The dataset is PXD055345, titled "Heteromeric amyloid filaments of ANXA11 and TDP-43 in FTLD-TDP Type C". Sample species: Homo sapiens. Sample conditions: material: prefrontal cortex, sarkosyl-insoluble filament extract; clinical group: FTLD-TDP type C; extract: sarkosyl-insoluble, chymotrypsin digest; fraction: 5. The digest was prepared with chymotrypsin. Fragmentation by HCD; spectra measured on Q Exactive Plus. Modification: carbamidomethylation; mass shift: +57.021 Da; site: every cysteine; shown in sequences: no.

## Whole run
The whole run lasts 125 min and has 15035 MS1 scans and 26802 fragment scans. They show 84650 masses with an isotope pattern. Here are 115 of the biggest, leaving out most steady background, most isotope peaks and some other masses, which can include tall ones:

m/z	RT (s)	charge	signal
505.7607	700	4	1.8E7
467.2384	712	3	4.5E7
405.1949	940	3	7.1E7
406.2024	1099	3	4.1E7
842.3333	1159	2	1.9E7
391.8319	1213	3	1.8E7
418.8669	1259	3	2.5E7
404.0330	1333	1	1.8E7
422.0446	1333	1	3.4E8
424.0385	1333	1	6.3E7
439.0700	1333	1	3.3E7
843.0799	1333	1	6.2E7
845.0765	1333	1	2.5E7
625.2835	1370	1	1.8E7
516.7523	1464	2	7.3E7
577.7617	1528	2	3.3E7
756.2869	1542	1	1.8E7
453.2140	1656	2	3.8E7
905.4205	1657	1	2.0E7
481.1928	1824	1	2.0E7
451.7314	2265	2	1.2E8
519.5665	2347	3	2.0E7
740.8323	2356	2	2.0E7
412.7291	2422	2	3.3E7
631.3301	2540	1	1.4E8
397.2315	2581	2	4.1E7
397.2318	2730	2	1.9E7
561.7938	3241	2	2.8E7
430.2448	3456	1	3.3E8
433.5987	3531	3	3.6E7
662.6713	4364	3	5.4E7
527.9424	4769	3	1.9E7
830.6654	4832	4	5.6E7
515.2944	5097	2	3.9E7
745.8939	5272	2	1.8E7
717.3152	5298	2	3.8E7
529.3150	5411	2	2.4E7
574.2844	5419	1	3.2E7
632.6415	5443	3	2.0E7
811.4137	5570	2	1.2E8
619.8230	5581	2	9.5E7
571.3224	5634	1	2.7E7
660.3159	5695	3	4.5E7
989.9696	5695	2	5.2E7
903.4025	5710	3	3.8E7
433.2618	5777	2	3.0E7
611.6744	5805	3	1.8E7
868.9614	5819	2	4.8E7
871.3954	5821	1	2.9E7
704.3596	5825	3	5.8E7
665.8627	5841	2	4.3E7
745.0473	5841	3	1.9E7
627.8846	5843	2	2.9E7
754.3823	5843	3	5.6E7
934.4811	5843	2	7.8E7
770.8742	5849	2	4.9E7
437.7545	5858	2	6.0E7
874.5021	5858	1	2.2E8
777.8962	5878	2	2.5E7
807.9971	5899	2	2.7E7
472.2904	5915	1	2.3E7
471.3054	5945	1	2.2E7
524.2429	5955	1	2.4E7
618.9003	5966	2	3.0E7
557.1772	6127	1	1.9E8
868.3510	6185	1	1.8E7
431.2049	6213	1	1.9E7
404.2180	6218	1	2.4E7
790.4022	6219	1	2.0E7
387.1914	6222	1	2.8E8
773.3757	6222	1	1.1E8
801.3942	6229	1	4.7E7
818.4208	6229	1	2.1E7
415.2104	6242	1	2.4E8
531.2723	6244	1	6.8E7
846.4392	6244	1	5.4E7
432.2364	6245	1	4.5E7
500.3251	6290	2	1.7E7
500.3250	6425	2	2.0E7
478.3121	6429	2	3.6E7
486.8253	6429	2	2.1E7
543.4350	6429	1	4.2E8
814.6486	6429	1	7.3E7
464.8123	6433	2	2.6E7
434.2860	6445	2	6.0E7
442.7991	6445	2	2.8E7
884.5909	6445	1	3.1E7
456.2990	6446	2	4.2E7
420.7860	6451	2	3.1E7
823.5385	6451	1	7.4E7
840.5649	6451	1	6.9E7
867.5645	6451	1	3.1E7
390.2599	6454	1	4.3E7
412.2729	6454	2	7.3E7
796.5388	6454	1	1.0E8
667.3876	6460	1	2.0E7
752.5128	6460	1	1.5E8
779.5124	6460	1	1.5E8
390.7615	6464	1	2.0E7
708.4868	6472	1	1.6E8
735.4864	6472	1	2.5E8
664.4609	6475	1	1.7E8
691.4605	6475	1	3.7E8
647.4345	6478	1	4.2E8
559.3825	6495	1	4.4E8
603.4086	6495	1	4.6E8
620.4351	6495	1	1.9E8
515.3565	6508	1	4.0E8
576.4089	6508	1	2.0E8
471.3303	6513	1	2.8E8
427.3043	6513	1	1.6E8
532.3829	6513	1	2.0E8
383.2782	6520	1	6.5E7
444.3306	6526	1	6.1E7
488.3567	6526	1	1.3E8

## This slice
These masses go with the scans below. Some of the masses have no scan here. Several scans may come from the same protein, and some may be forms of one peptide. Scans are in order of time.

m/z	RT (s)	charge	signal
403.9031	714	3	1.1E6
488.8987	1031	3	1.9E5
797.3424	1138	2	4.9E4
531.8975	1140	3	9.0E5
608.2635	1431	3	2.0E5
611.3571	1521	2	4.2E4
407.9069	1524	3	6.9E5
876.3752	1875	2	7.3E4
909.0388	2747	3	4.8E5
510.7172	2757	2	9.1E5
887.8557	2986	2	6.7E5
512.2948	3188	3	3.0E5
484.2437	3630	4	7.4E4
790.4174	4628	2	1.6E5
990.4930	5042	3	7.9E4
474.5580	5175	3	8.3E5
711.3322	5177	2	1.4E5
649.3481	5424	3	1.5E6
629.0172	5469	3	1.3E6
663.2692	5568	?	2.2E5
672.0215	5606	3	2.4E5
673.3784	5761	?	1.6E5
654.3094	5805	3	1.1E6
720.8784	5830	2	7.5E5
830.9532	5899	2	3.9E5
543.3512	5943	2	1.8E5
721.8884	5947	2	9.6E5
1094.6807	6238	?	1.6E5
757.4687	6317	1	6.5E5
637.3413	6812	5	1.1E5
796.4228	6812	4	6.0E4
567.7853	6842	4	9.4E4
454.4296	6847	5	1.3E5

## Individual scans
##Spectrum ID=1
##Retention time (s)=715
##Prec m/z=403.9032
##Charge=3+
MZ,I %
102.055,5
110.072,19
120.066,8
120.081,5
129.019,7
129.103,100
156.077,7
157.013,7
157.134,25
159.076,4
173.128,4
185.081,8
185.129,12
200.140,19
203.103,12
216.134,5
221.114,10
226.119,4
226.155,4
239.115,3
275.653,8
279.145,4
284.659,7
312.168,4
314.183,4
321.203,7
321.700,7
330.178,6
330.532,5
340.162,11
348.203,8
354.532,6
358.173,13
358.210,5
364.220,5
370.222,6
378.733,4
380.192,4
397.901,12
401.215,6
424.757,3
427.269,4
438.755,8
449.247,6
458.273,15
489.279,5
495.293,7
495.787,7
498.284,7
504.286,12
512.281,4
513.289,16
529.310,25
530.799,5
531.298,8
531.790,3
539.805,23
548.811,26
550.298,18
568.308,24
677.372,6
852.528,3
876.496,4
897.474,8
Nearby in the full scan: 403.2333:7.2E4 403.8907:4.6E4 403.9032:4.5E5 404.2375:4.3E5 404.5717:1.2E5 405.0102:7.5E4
Assignments: y1-H2O+ = 102.055, Imm-H = 110.072, y1+ = 120.066, a2+ = 157.134, b2+ = 185.129, internal-AK = 200.140, y2-H2O+ = 203.103, internal-SK = 216.134, y2+ = 221.114, internal-KP = 226.155, internal-HT = 239.115, y5-H2O++ = 275.653, y5++ = 284.659, internal-KNS-H2O = 312.168, internal-AKN = 314.183, b6++ = 321.700, internal-KNS = 330.178, y3-H2O+ = 340.162, internal-PIH = 348.203, y3+ = 358.173, b7++ = 370.222, precursor-H2O+++ = 397.901, internal-AKNS = 401.215, b4+ = 427.269, y8++ = 449.247, internal-KNSK = 458.273, b9++ = 495.293, y9-H2O++ = 504.286, y9++ = 513.289, y10-H2O++ = 539.805, y10++ = 548.811, y5-H2O+ = 550.298, y5+ = 568.308, b8+ = 852.528, y8+ = 897.474
First choice: LAKNSKPIHTT
Posterior probability: 99%
Source protein: Calcium/calmodulin-dependent protein kinase type II subunit beta (CAMK2B, Q13554)

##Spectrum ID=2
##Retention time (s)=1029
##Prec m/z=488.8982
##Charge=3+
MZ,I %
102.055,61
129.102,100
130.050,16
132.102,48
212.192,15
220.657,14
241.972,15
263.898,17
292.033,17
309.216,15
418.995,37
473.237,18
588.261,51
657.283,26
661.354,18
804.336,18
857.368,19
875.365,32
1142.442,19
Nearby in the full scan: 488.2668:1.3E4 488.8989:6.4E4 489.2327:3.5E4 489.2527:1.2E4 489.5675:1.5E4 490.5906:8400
Assignments: Imm-E = 102.055, y1+ = 132.102, b5+ = 473.237, b6+ = 588.261, b7-H2O+ = 657.283, y6+ = 661.354, b8+ = 804.336, b9-H2O+ = 857.368, b9+ = 875.365
First choice: KSAADDSEAKSNEL
Posterior probability: 90%
Source protein: Nucleoprotein TPR (TPR, P12270)

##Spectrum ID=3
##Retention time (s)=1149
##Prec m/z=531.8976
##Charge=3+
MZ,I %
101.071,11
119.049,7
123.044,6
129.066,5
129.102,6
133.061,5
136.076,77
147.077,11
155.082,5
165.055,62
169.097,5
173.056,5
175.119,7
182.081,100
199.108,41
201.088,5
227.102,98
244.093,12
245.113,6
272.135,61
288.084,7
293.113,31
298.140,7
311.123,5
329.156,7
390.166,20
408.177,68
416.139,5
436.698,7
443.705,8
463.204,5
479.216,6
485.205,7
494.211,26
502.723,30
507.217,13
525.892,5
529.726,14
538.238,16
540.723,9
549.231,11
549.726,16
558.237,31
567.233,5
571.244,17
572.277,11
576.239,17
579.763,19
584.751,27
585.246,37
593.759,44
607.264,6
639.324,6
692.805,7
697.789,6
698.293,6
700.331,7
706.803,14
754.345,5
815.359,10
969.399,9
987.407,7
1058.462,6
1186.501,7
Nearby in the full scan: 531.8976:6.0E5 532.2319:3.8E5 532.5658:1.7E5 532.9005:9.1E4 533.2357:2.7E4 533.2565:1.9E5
Assignments: Imm-Q = 101.071, Imm-Y = 136.076, internal-AP = 169.097, internal-N[Deamidated]G = 173.056, y1+ = 182.081, internal-PE-CO = 199.108, internal-PE = 227.102, internal-DQ = 244.093, b2+ = 272.135, internal-DGD = 288.084, y2-H2O+ = 293.113, internal-APE = 298.140, y2+ = 311.123, b3+ = 329.156, y3-H2O+ = 390.166, y3+ = 408.177, internal-DQDG = 416.139, b8++ = 436.698, y4+ = 479.216, b9-H2O++ = 485.205, b9++ = 494.211, precursor-H2O+++ = 525.892, b10-H2O++ = 549.231, b10-NH3++ = 549.726, b10++ = 558.237, b5+ = 572.277, b11-H2O++ = 584.751, b11-NH3++ = 585.246, b11++ = 593.759, y5+ = 607.264, b13-H2O++ = 697.789, b13-NH3++ = 698.293, b6+ = 700.331, b13++ = 706.803, b7+ = 815.359, b9-H2O+ = 969.399, b9+ = 987.407, b11+ = 1186.501
First choice: RN[Deamidated]GKDQDGDQAPEY
Posterior probability: 99%
Source protein: Myelin-oligodendrocyte glycoprotein (MOG, Q16653)

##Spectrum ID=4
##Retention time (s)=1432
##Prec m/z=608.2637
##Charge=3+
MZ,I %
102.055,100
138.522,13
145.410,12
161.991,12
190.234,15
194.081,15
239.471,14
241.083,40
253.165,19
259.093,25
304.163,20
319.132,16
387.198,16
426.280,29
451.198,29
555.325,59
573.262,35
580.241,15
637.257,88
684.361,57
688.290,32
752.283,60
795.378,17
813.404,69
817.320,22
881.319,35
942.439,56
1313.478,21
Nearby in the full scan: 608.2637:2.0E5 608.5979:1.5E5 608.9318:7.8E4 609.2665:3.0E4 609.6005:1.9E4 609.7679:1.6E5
Assignments: Imm-E = 102.055, internal-EE-H2O = 241.083, b2-NH3+ = 253.165, internal-EE = 259.093, y2+ = 304.163, y5++ = 319.132, y3-CH4SO+ = 387.198, b4+ = 426.280, y3+ = 451.198, b5+ = 555.325, y5-CH4SO+ = 573.262, y4+ = 580.241, y5+ = 637.257, b6+ = 684.361, y6-CH4SO+ = 688.290, y6+ = 752.283, b7+ = 813.404, y7+ = 881.319, b8+ = 942.439
First choice: IRGVEEEEEDGEM[Oxidation]RE
Posterior probability: 99%
Source protein: Small nuclear ribonucleoprotein F (SNRPF, P62306)

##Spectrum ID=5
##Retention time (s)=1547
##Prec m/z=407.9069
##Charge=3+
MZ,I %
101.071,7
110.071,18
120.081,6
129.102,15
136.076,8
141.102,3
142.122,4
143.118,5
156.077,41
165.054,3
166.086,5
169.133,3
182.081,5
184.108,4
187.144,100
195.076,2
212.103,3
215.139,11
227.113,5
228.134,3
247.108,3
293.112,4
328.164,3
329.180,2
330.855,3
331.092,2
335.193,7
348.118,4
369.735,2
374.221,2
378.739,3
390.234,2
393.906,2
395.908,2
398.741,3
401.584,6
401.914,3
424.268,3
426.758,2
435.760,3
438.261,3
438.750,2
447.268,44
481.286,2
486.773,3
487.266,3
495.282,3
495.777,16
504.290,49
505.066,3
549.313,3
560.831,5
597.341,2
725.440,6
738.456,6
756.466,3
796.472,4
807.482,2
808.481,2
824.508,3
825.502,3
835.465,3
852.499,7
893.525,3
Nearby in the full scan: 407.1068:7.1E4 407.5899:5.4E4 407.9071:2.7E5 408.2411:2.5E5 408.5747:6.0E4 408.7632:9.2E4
Assignments: Imm-H = 110.071, y1+ = 156.077, internal-NP-CO = 184.108, a2+ = 187.144, internal-NP = 212.103, b2+ = 215.139, y2+ = 227.113, internal-IN = 228.134, y3+ = 328.164, b3+ = 329.180, y10+++ = 374.221, y7-NH3++ = 390.234, y7++ = 398.741, y8-H2O++ = 438.261, y8-NH3++ = 438.750, y8++ = 447.268, y9-H2O++ = 495.282, y9-NH3++ = 495.777, y9++ = 504.290, y10++ = 560.831, y5+ = 597.341, y6+ = 725.440, y7+ = 796.472, y8+ = 893.525
First choice: TINPAKRITAH
Posterior probability: 99%
Source protein: Calcium/calmodulin-dependent protein kinase type II subunit beta (CAMK2B, Q13554)

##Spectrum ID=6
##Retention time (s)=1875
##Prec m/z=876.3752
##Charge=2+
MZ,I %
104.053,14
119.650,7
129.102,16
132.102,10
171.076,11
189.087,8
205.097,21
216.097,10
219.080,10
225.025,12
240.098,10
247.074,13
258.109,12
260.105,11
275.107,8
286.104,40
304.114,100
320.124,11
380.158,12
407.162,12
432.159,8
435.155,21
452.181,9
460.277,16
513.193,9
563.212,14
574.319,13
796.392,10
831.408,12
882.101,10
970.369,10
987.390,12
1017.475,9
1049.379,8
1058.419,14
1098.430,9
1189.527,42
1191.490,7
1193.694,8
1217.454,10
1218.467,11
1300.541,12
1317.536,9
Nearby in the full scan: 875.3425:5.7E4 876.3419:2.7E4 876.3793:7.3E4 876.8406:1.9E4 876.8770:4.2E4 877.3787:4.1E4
Assignments: Imm-M = 104.053, y1+ = 132.102, b2-H2O+ = 171.076, b2+ = 189.087, internal-DM-CO = 219.080, internal-EQ-H2O = 240.098, internal-DM = 247.074, internal-EQ = 258.109, internal-MQ = 260.105, b3-H2O+ = 286.104, b3+ = 304.114, a4+ = 407.162, b4+ = 435.155, y4+ = 460.277, b5+ = 563.212, y5+ = 574.319, y7+ = 831.408, y9+ = 1017.475, y11+ = 1189.527, y12-NH3+ = 1300.541
First choice: TSDMQGDGEEQNKEAL
Posterior probability: 99%
Source protein: 14-3-3 protein epsilon (YWHAE, P62258)

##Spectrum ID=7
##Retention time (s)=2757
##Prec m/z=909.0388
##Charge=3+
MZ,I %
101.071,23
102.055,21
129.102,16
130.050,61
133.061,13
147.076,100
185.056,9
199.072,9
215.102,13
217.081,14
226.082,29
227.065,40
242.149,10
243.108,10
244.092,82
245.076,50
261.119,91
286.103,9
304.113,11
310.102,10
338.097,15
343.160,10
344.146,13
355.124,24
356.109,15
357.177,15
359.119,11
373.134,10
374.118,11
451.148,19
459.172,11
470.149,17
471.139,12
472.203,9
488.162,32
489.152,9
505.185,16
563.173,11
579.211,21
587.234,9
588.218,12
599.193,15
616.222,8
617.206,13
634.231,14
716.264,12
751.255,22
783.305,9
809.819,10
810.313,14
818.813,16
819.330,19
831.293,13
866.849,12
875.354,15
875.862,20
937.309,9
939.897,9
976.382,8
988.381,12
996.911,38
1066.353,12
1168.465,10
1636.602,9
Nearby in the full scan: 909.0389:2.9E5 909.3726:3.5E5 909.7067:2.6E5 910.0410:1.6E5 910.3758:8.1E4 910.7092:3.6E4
Assignments: Imm-Q = 101.071, Imm-E = 102.055, y1-NH3+ = 130.050, y1+ = 147.076, internal-DV = 215.102, internal-ED-CO = 217.081, internal-ED-H2O = 227.065, internal-LQ = 242.149, y2-H2O+ = 243.108, y2-NH3+ = 244.092, internal-ED = 245.076, y2+ = 261.119, b3-H2O+ = 286.103, b3+ = 304.113, internal-QDV = 343.160, internal-DVE = 344.146, internal-EDE-H2O = 356.109, internal-LQD = 357.177, internal-DEN = 359.119, y3-NH3+ = 373.134, internal-EDE = 374.118, b4+ = 451.148, internal-DVED = 459.172, internal-QDVE = 472.203, y4-NH3+ = 488.162, y4+ = 505.185, b5+ = 579.211, y5-H2O+ = 616.222, y5-NH3+ = 617.206, y5+ = 634.231, y6-NH3+ = 716.264, b7+ = 751.255, b14++ = 783.305, b15-H2O++ = 809.819, b15-NH3++ = 810.313, b15++ = 818.813, y7-NH3+ = 831.293, b16-NH3++ = 866.849, b16++ = 875.354, b16++ iso1 = 875.862, b9+ = 937.309, y8+ = 976.382, b18-NH3++ = 988.381, b18++ = 996.911, b10+ = 1066.353, b21++ = 1168.465
First choice: TSDM[Oxidation]QGDGEEQNKEALQDVEDENQ
Posterior probability: 99%
Source protein: 14-3-3 protein epsilon (YWHAE, P62258)

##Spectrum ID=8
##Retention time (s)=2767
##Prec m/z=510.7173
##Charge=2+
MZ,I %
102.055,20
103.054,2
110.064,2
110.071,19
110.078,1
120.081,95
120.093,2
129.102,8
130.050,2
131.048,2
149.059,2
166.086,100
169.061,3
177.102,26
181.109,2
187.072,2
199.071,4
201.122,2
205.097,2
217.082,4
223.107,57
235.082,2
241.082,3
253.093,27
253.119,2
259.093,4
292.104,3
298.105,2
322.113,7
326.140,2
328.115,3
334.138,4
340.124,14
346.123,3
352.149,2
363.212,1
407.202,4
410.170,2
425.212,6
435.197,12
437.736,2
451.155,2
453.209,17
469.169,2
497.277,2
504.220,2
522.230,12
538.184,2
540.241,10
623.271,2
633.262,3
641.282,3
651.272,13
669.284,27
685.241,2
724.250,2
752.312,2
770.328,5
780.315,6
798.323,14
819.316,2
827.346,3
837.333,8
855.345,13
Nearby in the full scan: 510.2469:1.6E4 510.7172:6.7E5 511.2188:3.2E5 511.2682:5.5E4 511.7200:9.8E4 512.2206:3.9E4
Assignments: Imm-E = 102.055, Imm-H = 110.071, Imm-F = 120.081, y1+ = 166.086, internal-EG-H2O = 169.061, internal-EG = 187.072, internal-SE-H2O = 199.071, internal-SI = 201.122, y2-H2O+ = 205.097, internal-SE = 217.082, y2+ = 223.107, b2-H2O+ = 235.082, internal-EE-H2O = 241.082, b2+ = 253.093, internal-EE = 259.093, b3-H2O+ = 322.113, b6-H2O++ = 326.140, internal-SEE-H2O = 328.115, y3-H2O+ = 334.138, b3+ = 340.124, internal-SEE = 346.123, y3+ = 352.149, a4+ = 425.212, b4-H2O+ = 435.197, b4+ = 453.209, b5-H2O+ = 522.230, b5+ = 540.241, b6-H2O+ = 651.272, b6+ = 669.284, a7+ = 770.328, b7-H2O+ = 780.315, b7+ = 798.323, a8+ = 827.346, b8-H2O+ = 837.333, b8+ = 855.345
First choice: HDSISEEGF
Posterior probability: 99%
Source protein: Calcium/calmodulin-dependent protein kinase type II subunit beta (CAMK2B, Q13554) (or a close relative)

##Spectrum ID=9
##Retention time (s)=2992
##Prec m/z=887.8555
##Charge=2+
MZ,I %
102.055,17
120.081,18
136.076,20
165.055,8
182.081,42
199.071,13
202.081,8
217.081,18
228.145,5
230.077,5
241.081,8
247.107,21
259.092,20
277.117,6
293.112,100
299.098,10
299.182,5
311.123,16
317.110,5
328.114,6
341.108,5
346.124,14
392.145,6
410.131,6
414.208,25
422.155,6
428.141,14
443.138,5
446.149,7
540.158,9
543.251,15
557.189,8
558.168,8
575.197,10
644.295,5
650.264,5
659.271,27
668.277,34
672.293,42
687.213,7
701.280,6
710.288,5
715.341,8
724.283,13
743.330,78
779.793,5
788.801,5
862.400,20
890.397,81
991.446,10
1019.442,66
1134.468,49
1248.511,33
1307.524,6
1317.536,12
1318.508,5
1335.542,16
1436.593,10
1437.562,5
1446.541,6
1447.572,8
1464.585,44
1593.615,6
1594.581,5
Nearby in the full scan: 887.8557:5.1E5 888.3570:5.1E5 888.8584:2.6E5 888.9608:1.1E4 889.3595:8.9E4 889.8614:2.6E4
Assignments: Imm-E = 102.055, Imm-F = 120.081, Imm-Y = 136.076, y1+ = 182.081, internal-SE-H2O = 199.071, internal-NS = 202.081, internal-SE = 217.081, b2+ = 228.145, internal-DN = 230.077, internal-EE-H2O = 241.081, internal-EE = 259.092, internal-FE = 277.117, y2-H2O+ = 293.112, internal-DNS-H2O = 299.098, b3+ = 299.182, y2+ = 311.123, internal-DNS = 317.110, internal-SEE-H2O = 328.114, internal-SEE = 346.124, internal-FED = 392.145, b4+ = 414.208, y3-H2O+ = 422.155, internal-EDNS = 446.149, b5+ = 543.251, a6+ = 644.295, b12-H2O++ = 659.271, b12++ = 668.277, b6+ = 672.293, b13-NH3++ = 724.283, b7+ = 743.330, b14-NH3++ = 788.801, a8+ = 862.400, b8+ = 890.397, a9+ = 991.446, b9+ = 1019.442, b10+ = 1134.468, b11+ = 1248.511, b12-H2O+ = 1317.536, b12-NH3+ = 1318.508, b12+ = 1335.542, a13+ = 1436.593, b13+ = 1464.585, b14+ = 1593.615
First choice: RAADEEAFEDNSEEY
Posterior probability: 99%
Source protein: Exportin-2 (CSE1L, P55060)

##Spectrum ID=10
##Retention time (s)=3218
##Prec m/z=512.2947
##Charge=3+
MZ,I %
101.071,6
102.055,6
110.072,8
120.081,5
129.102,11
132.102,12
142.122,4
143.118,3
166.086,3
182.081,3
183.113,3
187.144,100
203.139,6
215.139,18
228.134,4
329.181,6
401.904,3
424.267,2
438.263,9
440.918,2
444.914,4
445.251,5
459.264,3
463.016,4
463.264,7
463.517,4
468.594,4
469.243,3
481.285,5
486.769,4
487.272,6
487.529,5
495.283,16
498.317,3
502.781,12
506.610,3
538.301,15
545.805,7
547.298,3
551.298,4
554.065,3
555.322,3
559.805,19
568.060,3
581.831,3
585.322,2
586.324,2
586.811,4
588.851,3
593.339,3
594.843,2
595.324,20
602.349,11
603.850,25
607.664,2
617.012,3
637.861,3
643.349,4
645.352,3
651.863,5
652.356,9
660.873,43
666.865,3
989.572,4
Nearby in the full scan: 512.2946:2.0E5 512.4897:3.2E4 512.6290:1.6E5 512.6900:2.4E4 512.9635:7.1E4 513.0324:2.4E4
Relative to scan 5, this peptide measures about 313.16 Da heavier. The peaks in common include scan 5's b2+ and b3+. Moved by the same mass, divided by the ion's charge: that scan's y1+ to 469.243 (y4+ here), y7++ to 555.322 (y10++ here), y8++ to 603.850 (y11++ here), y9++ to 660.873 (y12++ here).
Assignments: Imm-E = 102.055, Imm-H = 110.072, y1+ = 132.102, a2+ = 187.144, y2+ = 203.139, b2+ = 215.139, internal-IN = 228.134, b3+ = 329.181, y12+++ = 440.918, y4+ = 469.243, y10++ = 555.322, b11-H2O++ = 593.339, y11-H2O++ = 594.843, b11++ = 602.349, y11++ = 603.850, y12-H2O++ = 651.863, y12-NH3++ = 652.356, y12++ = 660.873, b12++ = 666.865
First choice: TINPAKRITAHEAL
Posterior probability: 99%
Source protein: Calcium/calmodulin-dependent protein kinase type II subunit beta (CAMK2B, Q13554)

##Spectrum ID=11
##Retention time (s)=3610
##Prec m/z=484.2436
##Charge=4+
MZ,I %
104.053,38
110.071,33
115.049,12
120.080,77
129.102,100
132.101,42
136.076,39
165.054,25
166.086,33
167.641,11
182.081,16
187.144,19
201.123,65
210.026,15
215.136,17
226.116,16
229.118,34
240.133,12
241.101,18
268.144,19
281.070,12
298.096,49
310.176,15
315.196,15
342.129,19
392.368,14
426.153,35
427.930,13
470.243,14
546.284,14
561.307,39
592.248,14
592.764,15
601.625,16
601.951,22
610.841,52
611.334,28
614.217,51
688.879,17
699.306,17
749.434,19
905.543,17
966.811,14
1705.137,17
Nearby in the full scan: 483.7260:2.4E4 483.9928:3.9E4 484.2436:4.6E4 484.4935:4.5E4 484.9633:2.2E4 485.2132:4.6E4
Assignments: no ion series assigned
First choice: not identified

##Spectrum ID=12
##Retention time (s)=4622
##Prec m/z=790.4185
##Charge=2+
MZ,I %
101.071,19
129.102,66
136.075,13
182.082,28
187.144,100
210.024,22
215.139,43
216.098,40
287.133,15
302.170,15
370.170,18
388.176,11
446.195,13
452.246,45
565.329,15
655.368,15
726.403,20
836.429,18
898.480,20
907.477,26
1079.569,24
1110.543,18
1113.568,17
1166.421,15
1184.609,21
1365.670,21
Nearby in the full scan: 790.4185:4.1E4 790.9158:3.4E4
Assignments: Imm-Q = 101.071, Imm-Y = 136.075, y1+ = 182.082, a2+ = 187.144, b2+ = 215.139, internal-SQ = 216.098, internal-SQA = 287.133, b3+ = 302.170, y4+ = 452.246, y5+ = 565.329, b14-H2O++ = 655.368, y9+ = 907.477, y11+ = 1079.569
First choice: TISQATAAGDVIKAAY
Posterior probability: 90%
Source protein: Cytochrome b-c1 complex subunit 2, mitochondrial (UQCRC2, P22695)

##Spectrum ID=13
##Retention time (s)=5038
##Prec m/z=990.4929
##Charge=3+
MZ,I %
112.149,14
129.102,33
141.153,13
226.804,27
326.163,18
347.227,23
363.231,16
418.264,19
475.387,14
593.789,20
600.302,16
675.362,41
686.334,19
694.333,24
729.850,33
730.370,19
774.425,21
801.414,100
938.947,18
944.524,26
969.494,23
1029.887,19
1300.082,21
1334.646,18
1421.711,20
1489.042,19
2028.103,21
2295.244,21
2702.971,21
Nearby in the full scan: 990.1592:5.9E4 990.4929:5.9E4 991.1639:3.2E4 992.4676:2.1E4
Assignments: y3+ = 347.227, y4+ = 418.264, b12-H2O++ = 600.302, y6+ = 675.362, b14-H2O++ = 694.333, b15-H2O++ = 729.850, b7+ = 730.370, y7+ = 774.425, b8+ = 801.414, b20-NH3++ = 938.947, y9+ = 944.524, b10+ = 969.494, y14+ = 1421.711
First choice: SVGRQTTAPATM[Oxidation]STAASGTTMGLVEQAKSL selected as M+1
Posterior probability: 80%
Not ruled out: SVGRQTTAPATMSTAASGTTM[Oxidation]GLVEQAKSL selected as M+1 - 10%
The fragments leave the site open.
Source protein: Calcium/calmodulin-dependent protein kinase type II subunit beta (CAMK2B, Q13554)

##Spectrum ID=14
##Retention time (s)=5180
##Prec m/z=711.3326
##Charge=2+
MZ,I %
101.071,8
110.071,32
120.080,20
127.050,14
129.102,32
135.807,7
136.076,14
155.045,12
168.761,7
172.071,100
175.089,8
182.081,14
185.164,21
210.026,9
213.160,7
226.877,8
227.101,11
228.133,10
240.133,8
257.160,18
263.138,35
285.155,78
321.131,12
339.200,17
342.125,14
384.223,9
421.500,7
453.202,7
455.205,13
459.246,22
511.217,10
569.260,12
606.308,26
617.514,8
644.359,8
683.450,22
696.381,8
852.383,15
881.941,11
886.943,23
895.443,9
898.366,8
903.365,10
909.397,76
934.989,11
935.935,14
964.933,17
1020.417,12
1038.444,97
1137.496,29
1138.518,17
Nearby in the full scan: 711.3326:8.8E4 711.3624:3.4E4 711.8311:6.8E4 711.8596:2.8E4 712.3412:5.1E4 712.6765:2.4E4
Assignments: Imm-H = 110.071, Imm-F = 120.080, b2-NH3+ = 155.045, b2+ = 172.071, internal-LV-CO = 185.164, internal-LV = 213.160, internal-NL = 228.133, a3+ = 257.160, b3+ = 285.155, b4+ = 384.223, y7++ = 455.205, y3+ = 459.246, y8-NH3++ = 511.217, y9++ = 569.260, y4+ = 606.308, y6+ = 852.383, y7+ = 909.397, y8+ = 1038.444
First choice: GNLVEGMDFHRF
Posterior probability: 99%
Source protein: Calcium/calmodulin-dependent protein kinase type II subunit beta (CAMK2B, Q13554) (or a close relative)

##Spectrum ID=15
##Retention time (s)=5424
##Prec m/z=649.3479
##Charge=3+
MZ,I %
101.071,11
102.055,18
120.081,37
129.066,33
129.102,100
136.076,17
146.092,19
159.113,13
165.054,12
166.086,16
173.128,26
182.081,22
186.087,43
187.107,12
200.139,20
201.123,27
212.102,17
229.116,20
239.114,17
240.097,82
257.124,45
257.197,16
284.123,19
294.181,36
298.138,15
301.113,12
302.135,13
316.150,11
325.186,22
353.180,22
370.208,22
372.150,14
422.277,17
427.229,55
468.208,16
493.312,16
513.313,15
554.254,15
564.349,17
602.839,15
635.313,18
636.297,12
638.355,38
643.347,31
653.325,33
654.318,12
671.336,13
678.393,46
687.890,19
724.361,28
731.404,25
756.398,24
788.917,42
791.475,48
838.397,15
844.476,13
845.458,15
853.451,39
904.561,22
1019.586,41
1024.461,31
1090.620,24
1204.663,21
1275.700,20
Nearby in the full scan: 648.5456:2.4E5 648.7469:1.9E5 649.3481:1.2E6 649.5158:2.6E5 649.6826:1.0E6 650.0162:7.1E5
Assignments: a1+ = 101.071, Imm-F = 120.081, internal-SV-CO = 159.113, y1+ = 166.086, internal-AN = 186.087, internal-SV = 187.107, internal-AK = 200.139, internal-ID-CO = 201.123, internal-ID = 229.116, b2-H2O+ = 239.114, b2-NH3+ = 240.097, b2+ = 257.124, internal-KK = 257.197, internal-DSV-H2O = 284.123, y2+ = 294.181, internal-IDS-H2O = 298.138, internal-NAD = 301.113, internal-DSV = 302.135, internal-IDS = 316.150, b3-NH3+ = 353.180, b3+ = 370.208, internal-ANAD = 372.150, y3+ = 422.277, b4-NH3+ = 468.208, y4+ = 493.312, b5-H2O+ = 554.254, y5+ = 564.349, y11++ = 602.839, y12++ = 638.355, precursor-H2O+++ = 643.347, b6-H2O+ = 653.325, b6+ = 671.336, y6+ = 678.393, y13++ = 687.890, b7-H2O+ = 724.361, y14++ = 731.404, y15++ = 788.917, y7+ = 791.475, b8-H2O+ = 838.397, y16++ = 845.458, y8+ = 904.561, y9+ = 1019.586, b10-H2O+ = 1024.461, y10+ = 1090.620, y11+ = 1204.663, y12+ = 1275.700
First choice: QQIDSVANADIINAAKKF
Posterior probability: 99%
Source protein: Cytochrome b-c1 complex subunit 2, mitochondrial (UQCRC2, P22695)

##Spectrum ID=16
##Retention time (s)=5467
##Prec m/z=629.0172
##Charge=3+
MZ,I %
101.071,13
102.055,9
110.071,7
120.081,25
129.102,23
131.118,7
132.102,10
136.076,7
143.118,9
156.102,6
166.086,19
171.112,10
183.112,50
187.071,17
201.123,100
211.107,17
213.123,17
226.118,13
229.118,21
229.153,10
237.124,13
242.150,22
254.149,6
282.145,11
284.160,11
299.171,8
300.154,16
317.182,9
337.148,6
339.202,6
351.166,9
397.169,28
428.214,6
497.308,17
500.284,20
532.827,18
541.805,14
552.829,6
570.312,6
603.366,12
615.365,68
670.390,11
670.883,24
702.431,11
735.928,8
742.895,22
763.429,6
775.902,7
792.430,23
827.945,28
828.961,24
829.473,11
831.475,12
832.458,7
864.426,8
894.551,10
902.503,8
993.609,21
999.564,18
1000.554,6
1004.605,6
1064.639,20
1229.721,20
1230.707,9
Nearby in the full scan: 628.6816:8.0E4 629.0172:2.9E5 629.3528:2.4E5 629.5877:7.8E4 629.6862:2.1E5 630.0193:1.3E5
Assignments: Imm-Q = 101.071, a1+ = 102.055, Imm-F = 120.081, internal-VA-CO = 143.118, y1+ = 166.086, internal-VA = 171.112, internal-AD = 187.071, a2+ = 201.123, b2-H2O+ = 211.107, internal-QP = 226.118, b2+ = 229.118, y2+ = 237.124, internal-LQ = 242.150, b3-H2O+ = 282.145, b3+ = 300.154, internal-LQP = 339.202, b4-H2O+ = 397.169, internal-ADLQ = 428.214, y11++ = 615.365, y12-H2O++ = 670.390, y12-NH3++ = 670.883, y13++ = 735.928, y7+ = 763.429, y15++ = 828.961, y9+ = 1004.605, y11+ = 1229.721
First choice: EVADLQPQLKIDKAVAF
Posterior probability: 99%
Source protein: Cytochrome b-c1 complex subunit 2, mitochondrial (UQCRC2, P22695)

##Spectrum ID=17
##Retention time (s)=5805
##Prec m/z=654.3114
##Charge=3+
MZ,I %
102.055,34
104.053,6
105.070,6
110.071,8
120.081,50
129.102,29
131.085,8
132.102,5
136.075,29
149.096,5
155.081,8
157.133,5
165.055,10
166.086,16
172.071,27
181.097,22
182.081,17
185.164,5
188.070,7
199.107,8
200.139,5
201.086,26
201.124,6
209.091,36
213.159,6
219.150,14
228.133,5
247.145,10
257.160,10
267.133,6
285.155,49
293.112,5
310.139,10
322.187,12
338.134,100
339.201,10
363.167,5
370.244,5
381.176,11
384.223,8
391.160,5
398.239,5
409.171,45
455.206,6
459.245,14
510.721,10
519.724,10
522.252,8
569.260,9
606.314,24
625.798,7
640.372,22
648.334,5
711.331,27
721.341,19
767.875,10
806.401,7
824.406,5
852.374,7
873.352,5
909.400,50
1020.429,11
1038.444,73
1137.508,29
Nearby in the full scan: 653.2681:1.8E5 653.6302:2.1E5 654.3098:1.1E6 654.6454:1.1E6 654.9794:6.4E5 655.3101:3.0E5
Compared with scan 14, the neutral mass is about 539.26 Da heavier. Shared peaks include scan 14's y3+, y4+, y6+, y7+, y7++, y8+ and y9++. Shifted by that mass: scan 14's b2+ to 711.331 (b7+ here), b3+ to 824.406 (b8+ here).
Assignments: a1+ = 102.055, Imm-M = 104.053, Imm-H = 110.071, Imm-F = 120.081, y1+ = 166.086, internal-GN = 172.071, internal-LV-CO = 185.164, a2+ = 199.107, internal-NL-CO = 200.139, internal-EA = 201.086, b2-H2O+ = 209.091, internal-LV = 213.159, internal-NL = 228.133, internal-LGN = 285.155, y2+ = 322.187, b3-H2O+ = 338.134, internal-GNLV = 384.223, internal-LGNL = 398.239, b4-H2O+ = 409.171, y7++ = 455.206, y3+ = 459.245, y8-H2O++ = 510.721, y8++ = 519.724, b5-H2O+ = 522.252, y9++ = 569.260, y4+ = 606.314, y10++ = 625.798, b7+ = 711.331, y5+ = 721.341, y13++ = 767.875, b8-H2O+ = 806.401, b8+ = 824.406, y6+ = 852.374, y7+ = 909.400, y8-H2O+ = 1020.429, y8+ = 1038.444, y9+ = 1137.508
First choice: EPEALGNLVEGMDFHRF
Posterior probability: 99%
Source protein: Calcium/calmodulin-dependent protein kinase type II subunit beta (CAMK2B, Q13554) (or a close relative)

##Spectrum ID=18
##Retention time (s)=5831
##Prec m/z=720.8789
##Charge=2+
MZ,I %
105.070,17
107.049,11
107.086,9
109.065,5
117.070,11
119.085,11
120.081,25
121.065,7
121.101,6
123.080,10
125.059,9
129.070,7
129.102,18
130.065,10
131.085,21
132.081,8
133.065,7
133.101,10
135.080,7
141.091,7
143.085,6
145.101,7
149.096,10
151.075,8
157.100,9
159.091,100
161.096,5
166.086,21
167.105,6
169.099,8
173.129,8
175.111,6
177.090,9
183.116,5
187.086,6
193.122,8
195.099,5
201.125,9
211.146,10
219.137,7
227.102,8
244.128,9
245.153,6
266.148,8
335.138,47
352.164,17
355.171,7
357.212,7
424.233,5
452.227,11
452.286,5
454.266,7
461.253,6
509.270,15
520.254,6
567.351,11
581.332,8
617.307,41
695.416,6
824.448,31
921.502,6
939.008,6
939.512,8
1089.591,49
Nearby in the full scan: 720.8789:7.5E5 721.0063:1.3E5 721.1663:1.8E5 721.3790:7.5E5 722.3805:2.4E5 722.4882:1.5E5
Assignments: Imm-F = 120.081, Imm-W = 159.091, y1+ = 166.086, internal-PL = 211.146, b2-NH3+ = 227.102, b2+ = 244.128, internal-PPA = 266.148, y2+ = 352.164, internal-PPAW = 452.227, internal-PLLQ = 452.286, b4+ = 454.266, b8++ = 461.253, y4+ = 520.254, b5+ = 567.351, internal-PLLQE = 581.332, y5+ = 617.307, b7+ = 824.448, b8+ = 921.502, b10+ = 1089.591
First choice: KDPLLQEPPAWF
Posterior probability: 99%
Source protein: Sigma intracellular receptor 2 (TMEM97, Q5BJF2)

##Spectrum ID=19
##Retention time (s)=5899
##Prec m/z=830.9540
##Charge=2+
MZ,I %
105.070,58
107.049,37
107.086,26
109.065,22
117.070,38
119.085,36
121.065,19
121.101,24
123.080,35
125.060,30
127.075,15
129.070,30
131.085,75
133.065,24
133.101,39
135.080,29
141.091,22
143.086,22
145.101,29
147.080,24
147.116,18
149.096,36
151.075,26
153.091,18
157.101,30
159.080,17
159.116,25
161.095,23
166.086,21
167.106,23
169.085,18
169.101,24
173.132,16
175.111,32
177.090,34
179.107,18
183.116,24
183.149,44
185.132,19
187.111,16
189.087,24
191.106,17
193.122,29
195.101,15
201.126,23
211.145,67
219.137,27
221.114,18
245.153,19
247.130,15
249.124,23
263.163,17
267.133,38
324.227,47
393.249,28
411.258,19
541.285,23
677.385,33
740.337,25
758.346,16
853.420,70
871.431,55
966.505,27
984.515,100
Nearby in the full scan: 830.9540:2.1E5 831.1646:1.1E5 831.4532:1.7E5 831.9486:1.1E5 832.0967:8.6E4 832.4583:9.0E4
Assignments: y1+ = 166.086, y2-H2O+ = 249.124, y2+ = 267.133, internal-LIP = 324.227, internal-PILS = 411.258, b10++ = 541.285, y6+ = 677.385, b7-H2O+ = 740.337, b7+ = 758.346, b8-H2O+ = 853.420, b8+ = 871.431, b9-H2O+ = 966.505, b9+ = 984.515
First choice: SVHTMTTLIPILSTF
Posterior probability: 99%
Source protein: Sigma intracellular receptor 2 (TMEM97, Q5BJF2)

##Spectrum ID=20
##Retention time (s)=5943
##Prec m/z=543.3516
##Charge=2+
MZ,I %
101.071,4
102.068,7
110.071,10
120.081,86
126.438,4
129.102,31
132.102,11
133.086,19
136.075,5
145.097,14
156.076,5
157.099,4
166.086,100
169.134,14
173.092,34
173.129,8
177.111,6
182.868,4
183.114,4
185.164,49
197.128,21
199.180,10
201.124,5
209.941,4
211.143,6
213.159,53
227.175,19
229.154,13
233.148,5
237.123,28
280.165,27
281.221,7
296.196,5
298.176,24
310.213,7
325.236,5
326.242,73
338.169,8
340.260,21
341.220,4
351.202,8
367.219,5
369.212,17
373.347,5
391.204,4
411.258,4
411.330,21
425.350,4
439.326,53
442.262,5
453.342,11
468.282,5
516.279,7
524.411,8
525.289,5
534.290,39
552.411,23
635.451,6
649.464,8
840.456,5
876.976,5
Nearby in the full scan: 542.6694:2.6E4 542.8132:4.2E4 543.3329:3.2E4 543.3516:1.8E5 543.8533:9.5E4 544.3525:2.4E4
Assignments: Imm-F = 120.081, internal-TA-CO = 145.097, y1+ = 166.086, internal-PV-CO = 169.134, internal-TA = 173.092, internal-VT-CO = 173.129, internal-VT-H2O = 183.114, a2+ = 185.164, internal-PV = 197.128, internal-LL-CO = 199.180, internal-VT = 201.124, internal-IP = 211.143, b2+ = 213.159, internal-LL = 227.175, y2+ = 237.123, internal-PVT-H2O = 280.165, internal-PVT = 298.176, internal-IPV = 310.213, b3+ = 326.242, y3+ = 338.169, internal-LLL = 340.260, internal-PVTA = 369.212, internal-IPVT = 411.258, a4+ = 411.330, b4+ = 439.326, internal-LLLI = 453.342, y5-H2O+ = 516.279, y5+ = 534.290, b5+ = 552.411, b6+ = 649.464
First choice: VLLLIPVTAF
Posterior probability: 99%
Source protein: Surfeit locus protein 1 (SURF1, Q15526)

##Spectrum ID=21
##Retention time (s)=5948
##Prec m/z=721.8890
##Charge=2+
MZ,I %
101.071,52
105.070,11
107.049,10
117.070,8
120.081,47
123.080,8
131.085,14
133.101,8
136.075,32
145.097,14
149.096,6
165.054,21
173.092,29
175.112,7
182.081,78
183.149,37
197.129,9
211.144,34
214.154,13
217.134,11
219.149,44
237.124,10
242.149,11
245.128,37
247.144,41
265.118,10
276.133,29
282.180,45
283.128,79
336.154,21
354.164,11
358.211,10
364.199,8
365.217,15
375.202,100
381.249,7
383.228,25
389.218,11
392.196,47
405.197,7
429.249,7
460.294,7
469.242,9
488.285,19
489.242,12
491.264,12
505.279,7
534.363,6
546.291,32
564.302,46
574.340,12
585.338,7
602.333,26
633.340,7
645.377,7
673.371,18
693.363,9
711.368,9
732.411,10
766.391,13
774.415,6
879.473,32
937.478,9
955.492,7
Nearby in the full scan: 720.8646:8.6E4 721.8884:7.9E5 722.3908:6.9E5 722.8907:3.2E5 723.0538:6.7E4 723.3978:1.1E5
Assignments: Imm-Q = 101.071, Imm-F = 120.081, Imm-Y = 136.075, internal-AT-CO = 145.097, internal-AT = 173.092, y1+ = 182.081, internal-LP-CO = 183.149, internal-LP = 211.144, internal-QL-CO = 214.154, internal-PF-CO = 217.134, a2+ = 219.149, internal-QL = 242.149, internal-PF = 245.128, b2+ = 247.144, y2-H2O+ = 265.118, internal-FQ = 276.133, internal-PIA = 282.180, y2+ = 283.128, y3-H2O+ = 336.154, y3+ = 354.164, internal-LPF = 358.211, b3+ = 375.202, internal-PIAT = 383.228, internal-FQL = 389.218, internal-PFF = 392.196, internal-FPIA = 429.249, a4+ = 460.294, b4+ = 488.285, internal-LPFF = 505.279, y5-H2O+ = 546.291, y5+ = 564.302, b5+ = 585.338, internal-PFFPI = 602.333, internal-PFFPIA = 673.371, y6-H2O+ = 693.363, y6+ = 711.368, b6+ = 732.411, b7+ = 879.473, y8-H2O+ = 937.478, y8+ = 955.492
First choice: VFQLPFFPIATY
Posterior probability: 99%
Source protein: Sigma intracellular receptor 2 (TMEM97, Q5BJF2)

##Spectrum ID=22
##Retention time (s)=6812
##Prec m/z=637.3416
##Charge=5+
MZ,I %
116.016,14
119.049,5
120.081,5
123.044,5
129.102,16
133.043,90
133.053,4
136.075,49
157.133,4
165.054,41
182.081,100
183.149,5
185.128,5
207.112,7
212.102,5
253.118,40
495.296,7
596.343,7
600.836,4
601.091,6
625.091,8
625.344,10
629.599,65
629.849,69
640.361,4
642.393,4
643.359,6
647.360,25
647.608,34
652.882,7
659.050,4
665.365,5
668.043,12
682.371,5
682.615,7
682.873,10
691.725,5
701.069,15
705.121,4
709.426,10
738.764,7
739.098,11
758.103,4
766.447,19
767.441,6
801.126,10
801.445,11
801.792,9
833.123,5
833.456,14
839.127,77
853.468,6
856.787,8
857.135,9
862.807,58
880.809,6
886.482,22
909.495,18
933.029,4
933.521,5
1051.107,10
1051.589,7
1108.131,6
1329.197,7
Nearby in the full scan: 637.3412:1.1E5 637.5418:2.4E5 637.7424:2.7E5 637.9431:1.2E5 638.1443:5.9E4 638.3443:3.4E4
Assignments: Imm-C(cam) = 133.043, Imm-Y = 136.075, a2+ = 157.133, y1+ = 182.081, b2+ = 185.128, internal-NP = 212.102, y2+ = 253.118, b9++ = 495.296, b11++ = 596.343, b6+ = 642.393, b12++ = 652.882, b18+++ = 668.043, b19+++ = 701.069, b13++ = 709.426, b20+++ = 738.764, b20+++ iso1 = 739.098, b14++ = 766.447, b23+++ = 839.127, b24+++ = 862.807, b25+++ = 886.482, b17++ = 933.029, b19++ = 1051.107
First choice: LAKNSKPIHTTILNPHVHVIGEDAACIAY
Posterior probability: 99%
Source protein: Calcium/calmodulin-dependent protein kinase type II subunit beta (CAMK2B, Q13554)

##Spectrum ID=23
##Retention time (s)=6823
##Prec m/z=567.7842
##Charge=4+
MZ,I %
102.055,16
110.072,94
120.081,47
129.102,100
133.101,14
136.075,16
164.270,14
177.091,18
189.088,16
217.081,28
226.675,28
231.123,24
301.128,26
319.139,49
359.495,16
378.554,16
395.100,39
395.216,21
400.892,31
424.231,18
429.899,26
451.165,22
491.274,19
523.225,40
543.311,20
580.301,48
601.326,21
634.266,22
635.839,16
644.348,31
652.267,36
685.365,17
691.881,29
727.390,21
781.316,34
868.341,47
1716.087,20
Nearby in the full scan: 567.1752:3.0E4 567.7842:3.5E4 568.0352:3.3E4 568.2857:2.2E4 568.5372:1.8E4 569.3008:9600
Assignments: Imm-E = 102.055, Imm-H = 110.072, Imm-F = 120.081, Imm-Y = 136.075, internal-SE-CO = 189.088, internal-SE = 217.081, y2-H2O+ = 301.128, y2+ = 319.139, b10+++ = 400.892, b11+++ = 429.899, y4+ = 523.225, b9++ = 543.311, y5-H2O+ = 634.266, b11-NH3++ = 635.839, b11++ = 644.348, y5+ = 652.267, b12-H2O++ = 691.881, y6+ = 781.316, y7+ = 868.341
First choice: KHSNIVRLHDSISEEGFHY
Posterior probability: 90%
Source protein: Calcium/calmodulin-dependent protein kinase type II subunit beta (CAMK2B, Q13554)

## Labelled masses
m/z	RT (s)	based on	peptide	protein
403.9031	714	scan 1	LAKNSKPIHTT	CAMK2B
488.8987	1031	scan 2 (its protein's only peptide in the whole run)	KSAADDSEAKSNEL	TPR (rests on one peptide)
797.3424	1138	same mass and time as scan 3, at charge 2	RN[Deamidated]GKDQDGDQAPEY	MOG
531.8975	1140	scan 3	RN[Deamidated]GKDQDGDQAPEY	MOG
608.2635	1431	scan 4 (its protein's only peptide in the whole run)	IRGVEEEEEDGEM[Oxidation]RE	SNRPF (rests on one peptide)
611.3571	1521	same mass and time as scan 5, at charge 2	TINPAKRITAH	CAMK2B
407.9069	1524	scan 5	TINPAKRITAH	CAMK2B
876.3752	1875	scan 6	TSDMQGDGEEQNKEAL	YWHAE
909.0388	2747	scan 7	TSDM[Oxidation]QGDGEEQNKEALQDVEDENQ	YWHAE
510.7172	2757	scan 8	HDSISEEGF	CAMK2B (or a close relative)
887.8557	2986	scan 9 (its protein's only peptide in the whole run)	RAADEEAFEDNSEEY	CSE1L (rests on one peptide)
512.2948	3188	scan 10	TINPAKRITAHEAL	CAMK2B
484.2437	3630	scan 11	unknown	-
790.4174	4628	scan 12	TISQATAAGDVIKAAY	UQCRC2
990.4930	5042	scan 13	SVGRQTTAPATM[Oxidation]STAASGTTMGLVEQAKSL selected as M+1 (site uncertain)	CAMK2B
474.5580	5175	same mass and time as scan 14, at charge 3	GNLVEGMDFHRF	CAMK2B (or a close relative)
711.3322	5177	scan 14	GNLVEGMDFHRF	CAMK2B (or a close relative)
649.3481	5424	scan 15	QQIDSVANADIINAAKKF	UQCRC2
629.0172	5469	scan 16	EVADLQPQLKIDKAVAF	UQCRC2
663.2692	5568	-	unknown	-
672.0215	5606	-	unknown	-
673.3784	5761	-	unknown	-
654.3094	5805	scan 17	EPEALGNLVEGMDFHRF	CAMK2B (or a close relative)
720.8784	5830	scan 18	KDPLLQEPPAWF	TMEM97
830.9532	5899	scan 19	SVHTMTTLIPILSTF	TMEM97
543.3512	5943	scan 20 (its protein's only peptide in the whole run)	VLLLIPVTAF	SURF1 (rests on one peptide)
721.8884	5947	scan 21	VFQLPFFPIATY	TMEM97
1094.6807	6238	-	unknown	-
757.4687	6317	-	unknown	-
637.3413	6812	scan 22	LAKNSKPIHTTILNPHVHVIGEDAACIAY	CAMK2B
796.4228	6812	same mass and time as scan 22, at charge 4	LAKNSKPIHTTILNPHVHVIGEDAACIAY	CAMK2B
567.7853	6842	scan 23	KHSNIVRLHDSISEEGFHY	CAMK2B
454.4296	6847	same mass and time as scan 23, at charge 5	KHSNIVRLHDSISEEGFHY	CAMK2B

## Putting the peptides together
- Scans 1, 5, 8, 10, 13, 14, 17, 22 and 23: 9 peptides of Calcium/calmodulin-dependent protein kinase type II subunit beta (CAMK2B, Q13554). These scans cover residues 69-87, 254-267, 315-344, 569-585 and 591-619 of its 666 residues. 3 of the peptides could also come from a close relative.
- Scans 6 and 7: 2 peptides of 14-3-3 protein epsilon (YWHAE, P62258). These scans cover residues 232-255 of its 255 residues.
- Scans 12, 15 and 16: 3 peptides of Cytochrome b-c1 complex subunit 2, mitochondrial (UQCRC2, P22695). These scans cover residues 150-166, 340-355 and 414-431 of its 453 residues.
- Scans 18, 19 and 21: 3 peptides of Sigma intracellular receptor 2 (TMEM97, Q5BJF2). These scans cover residues 55-66, 75-86 and 104-118 of its 176 residues.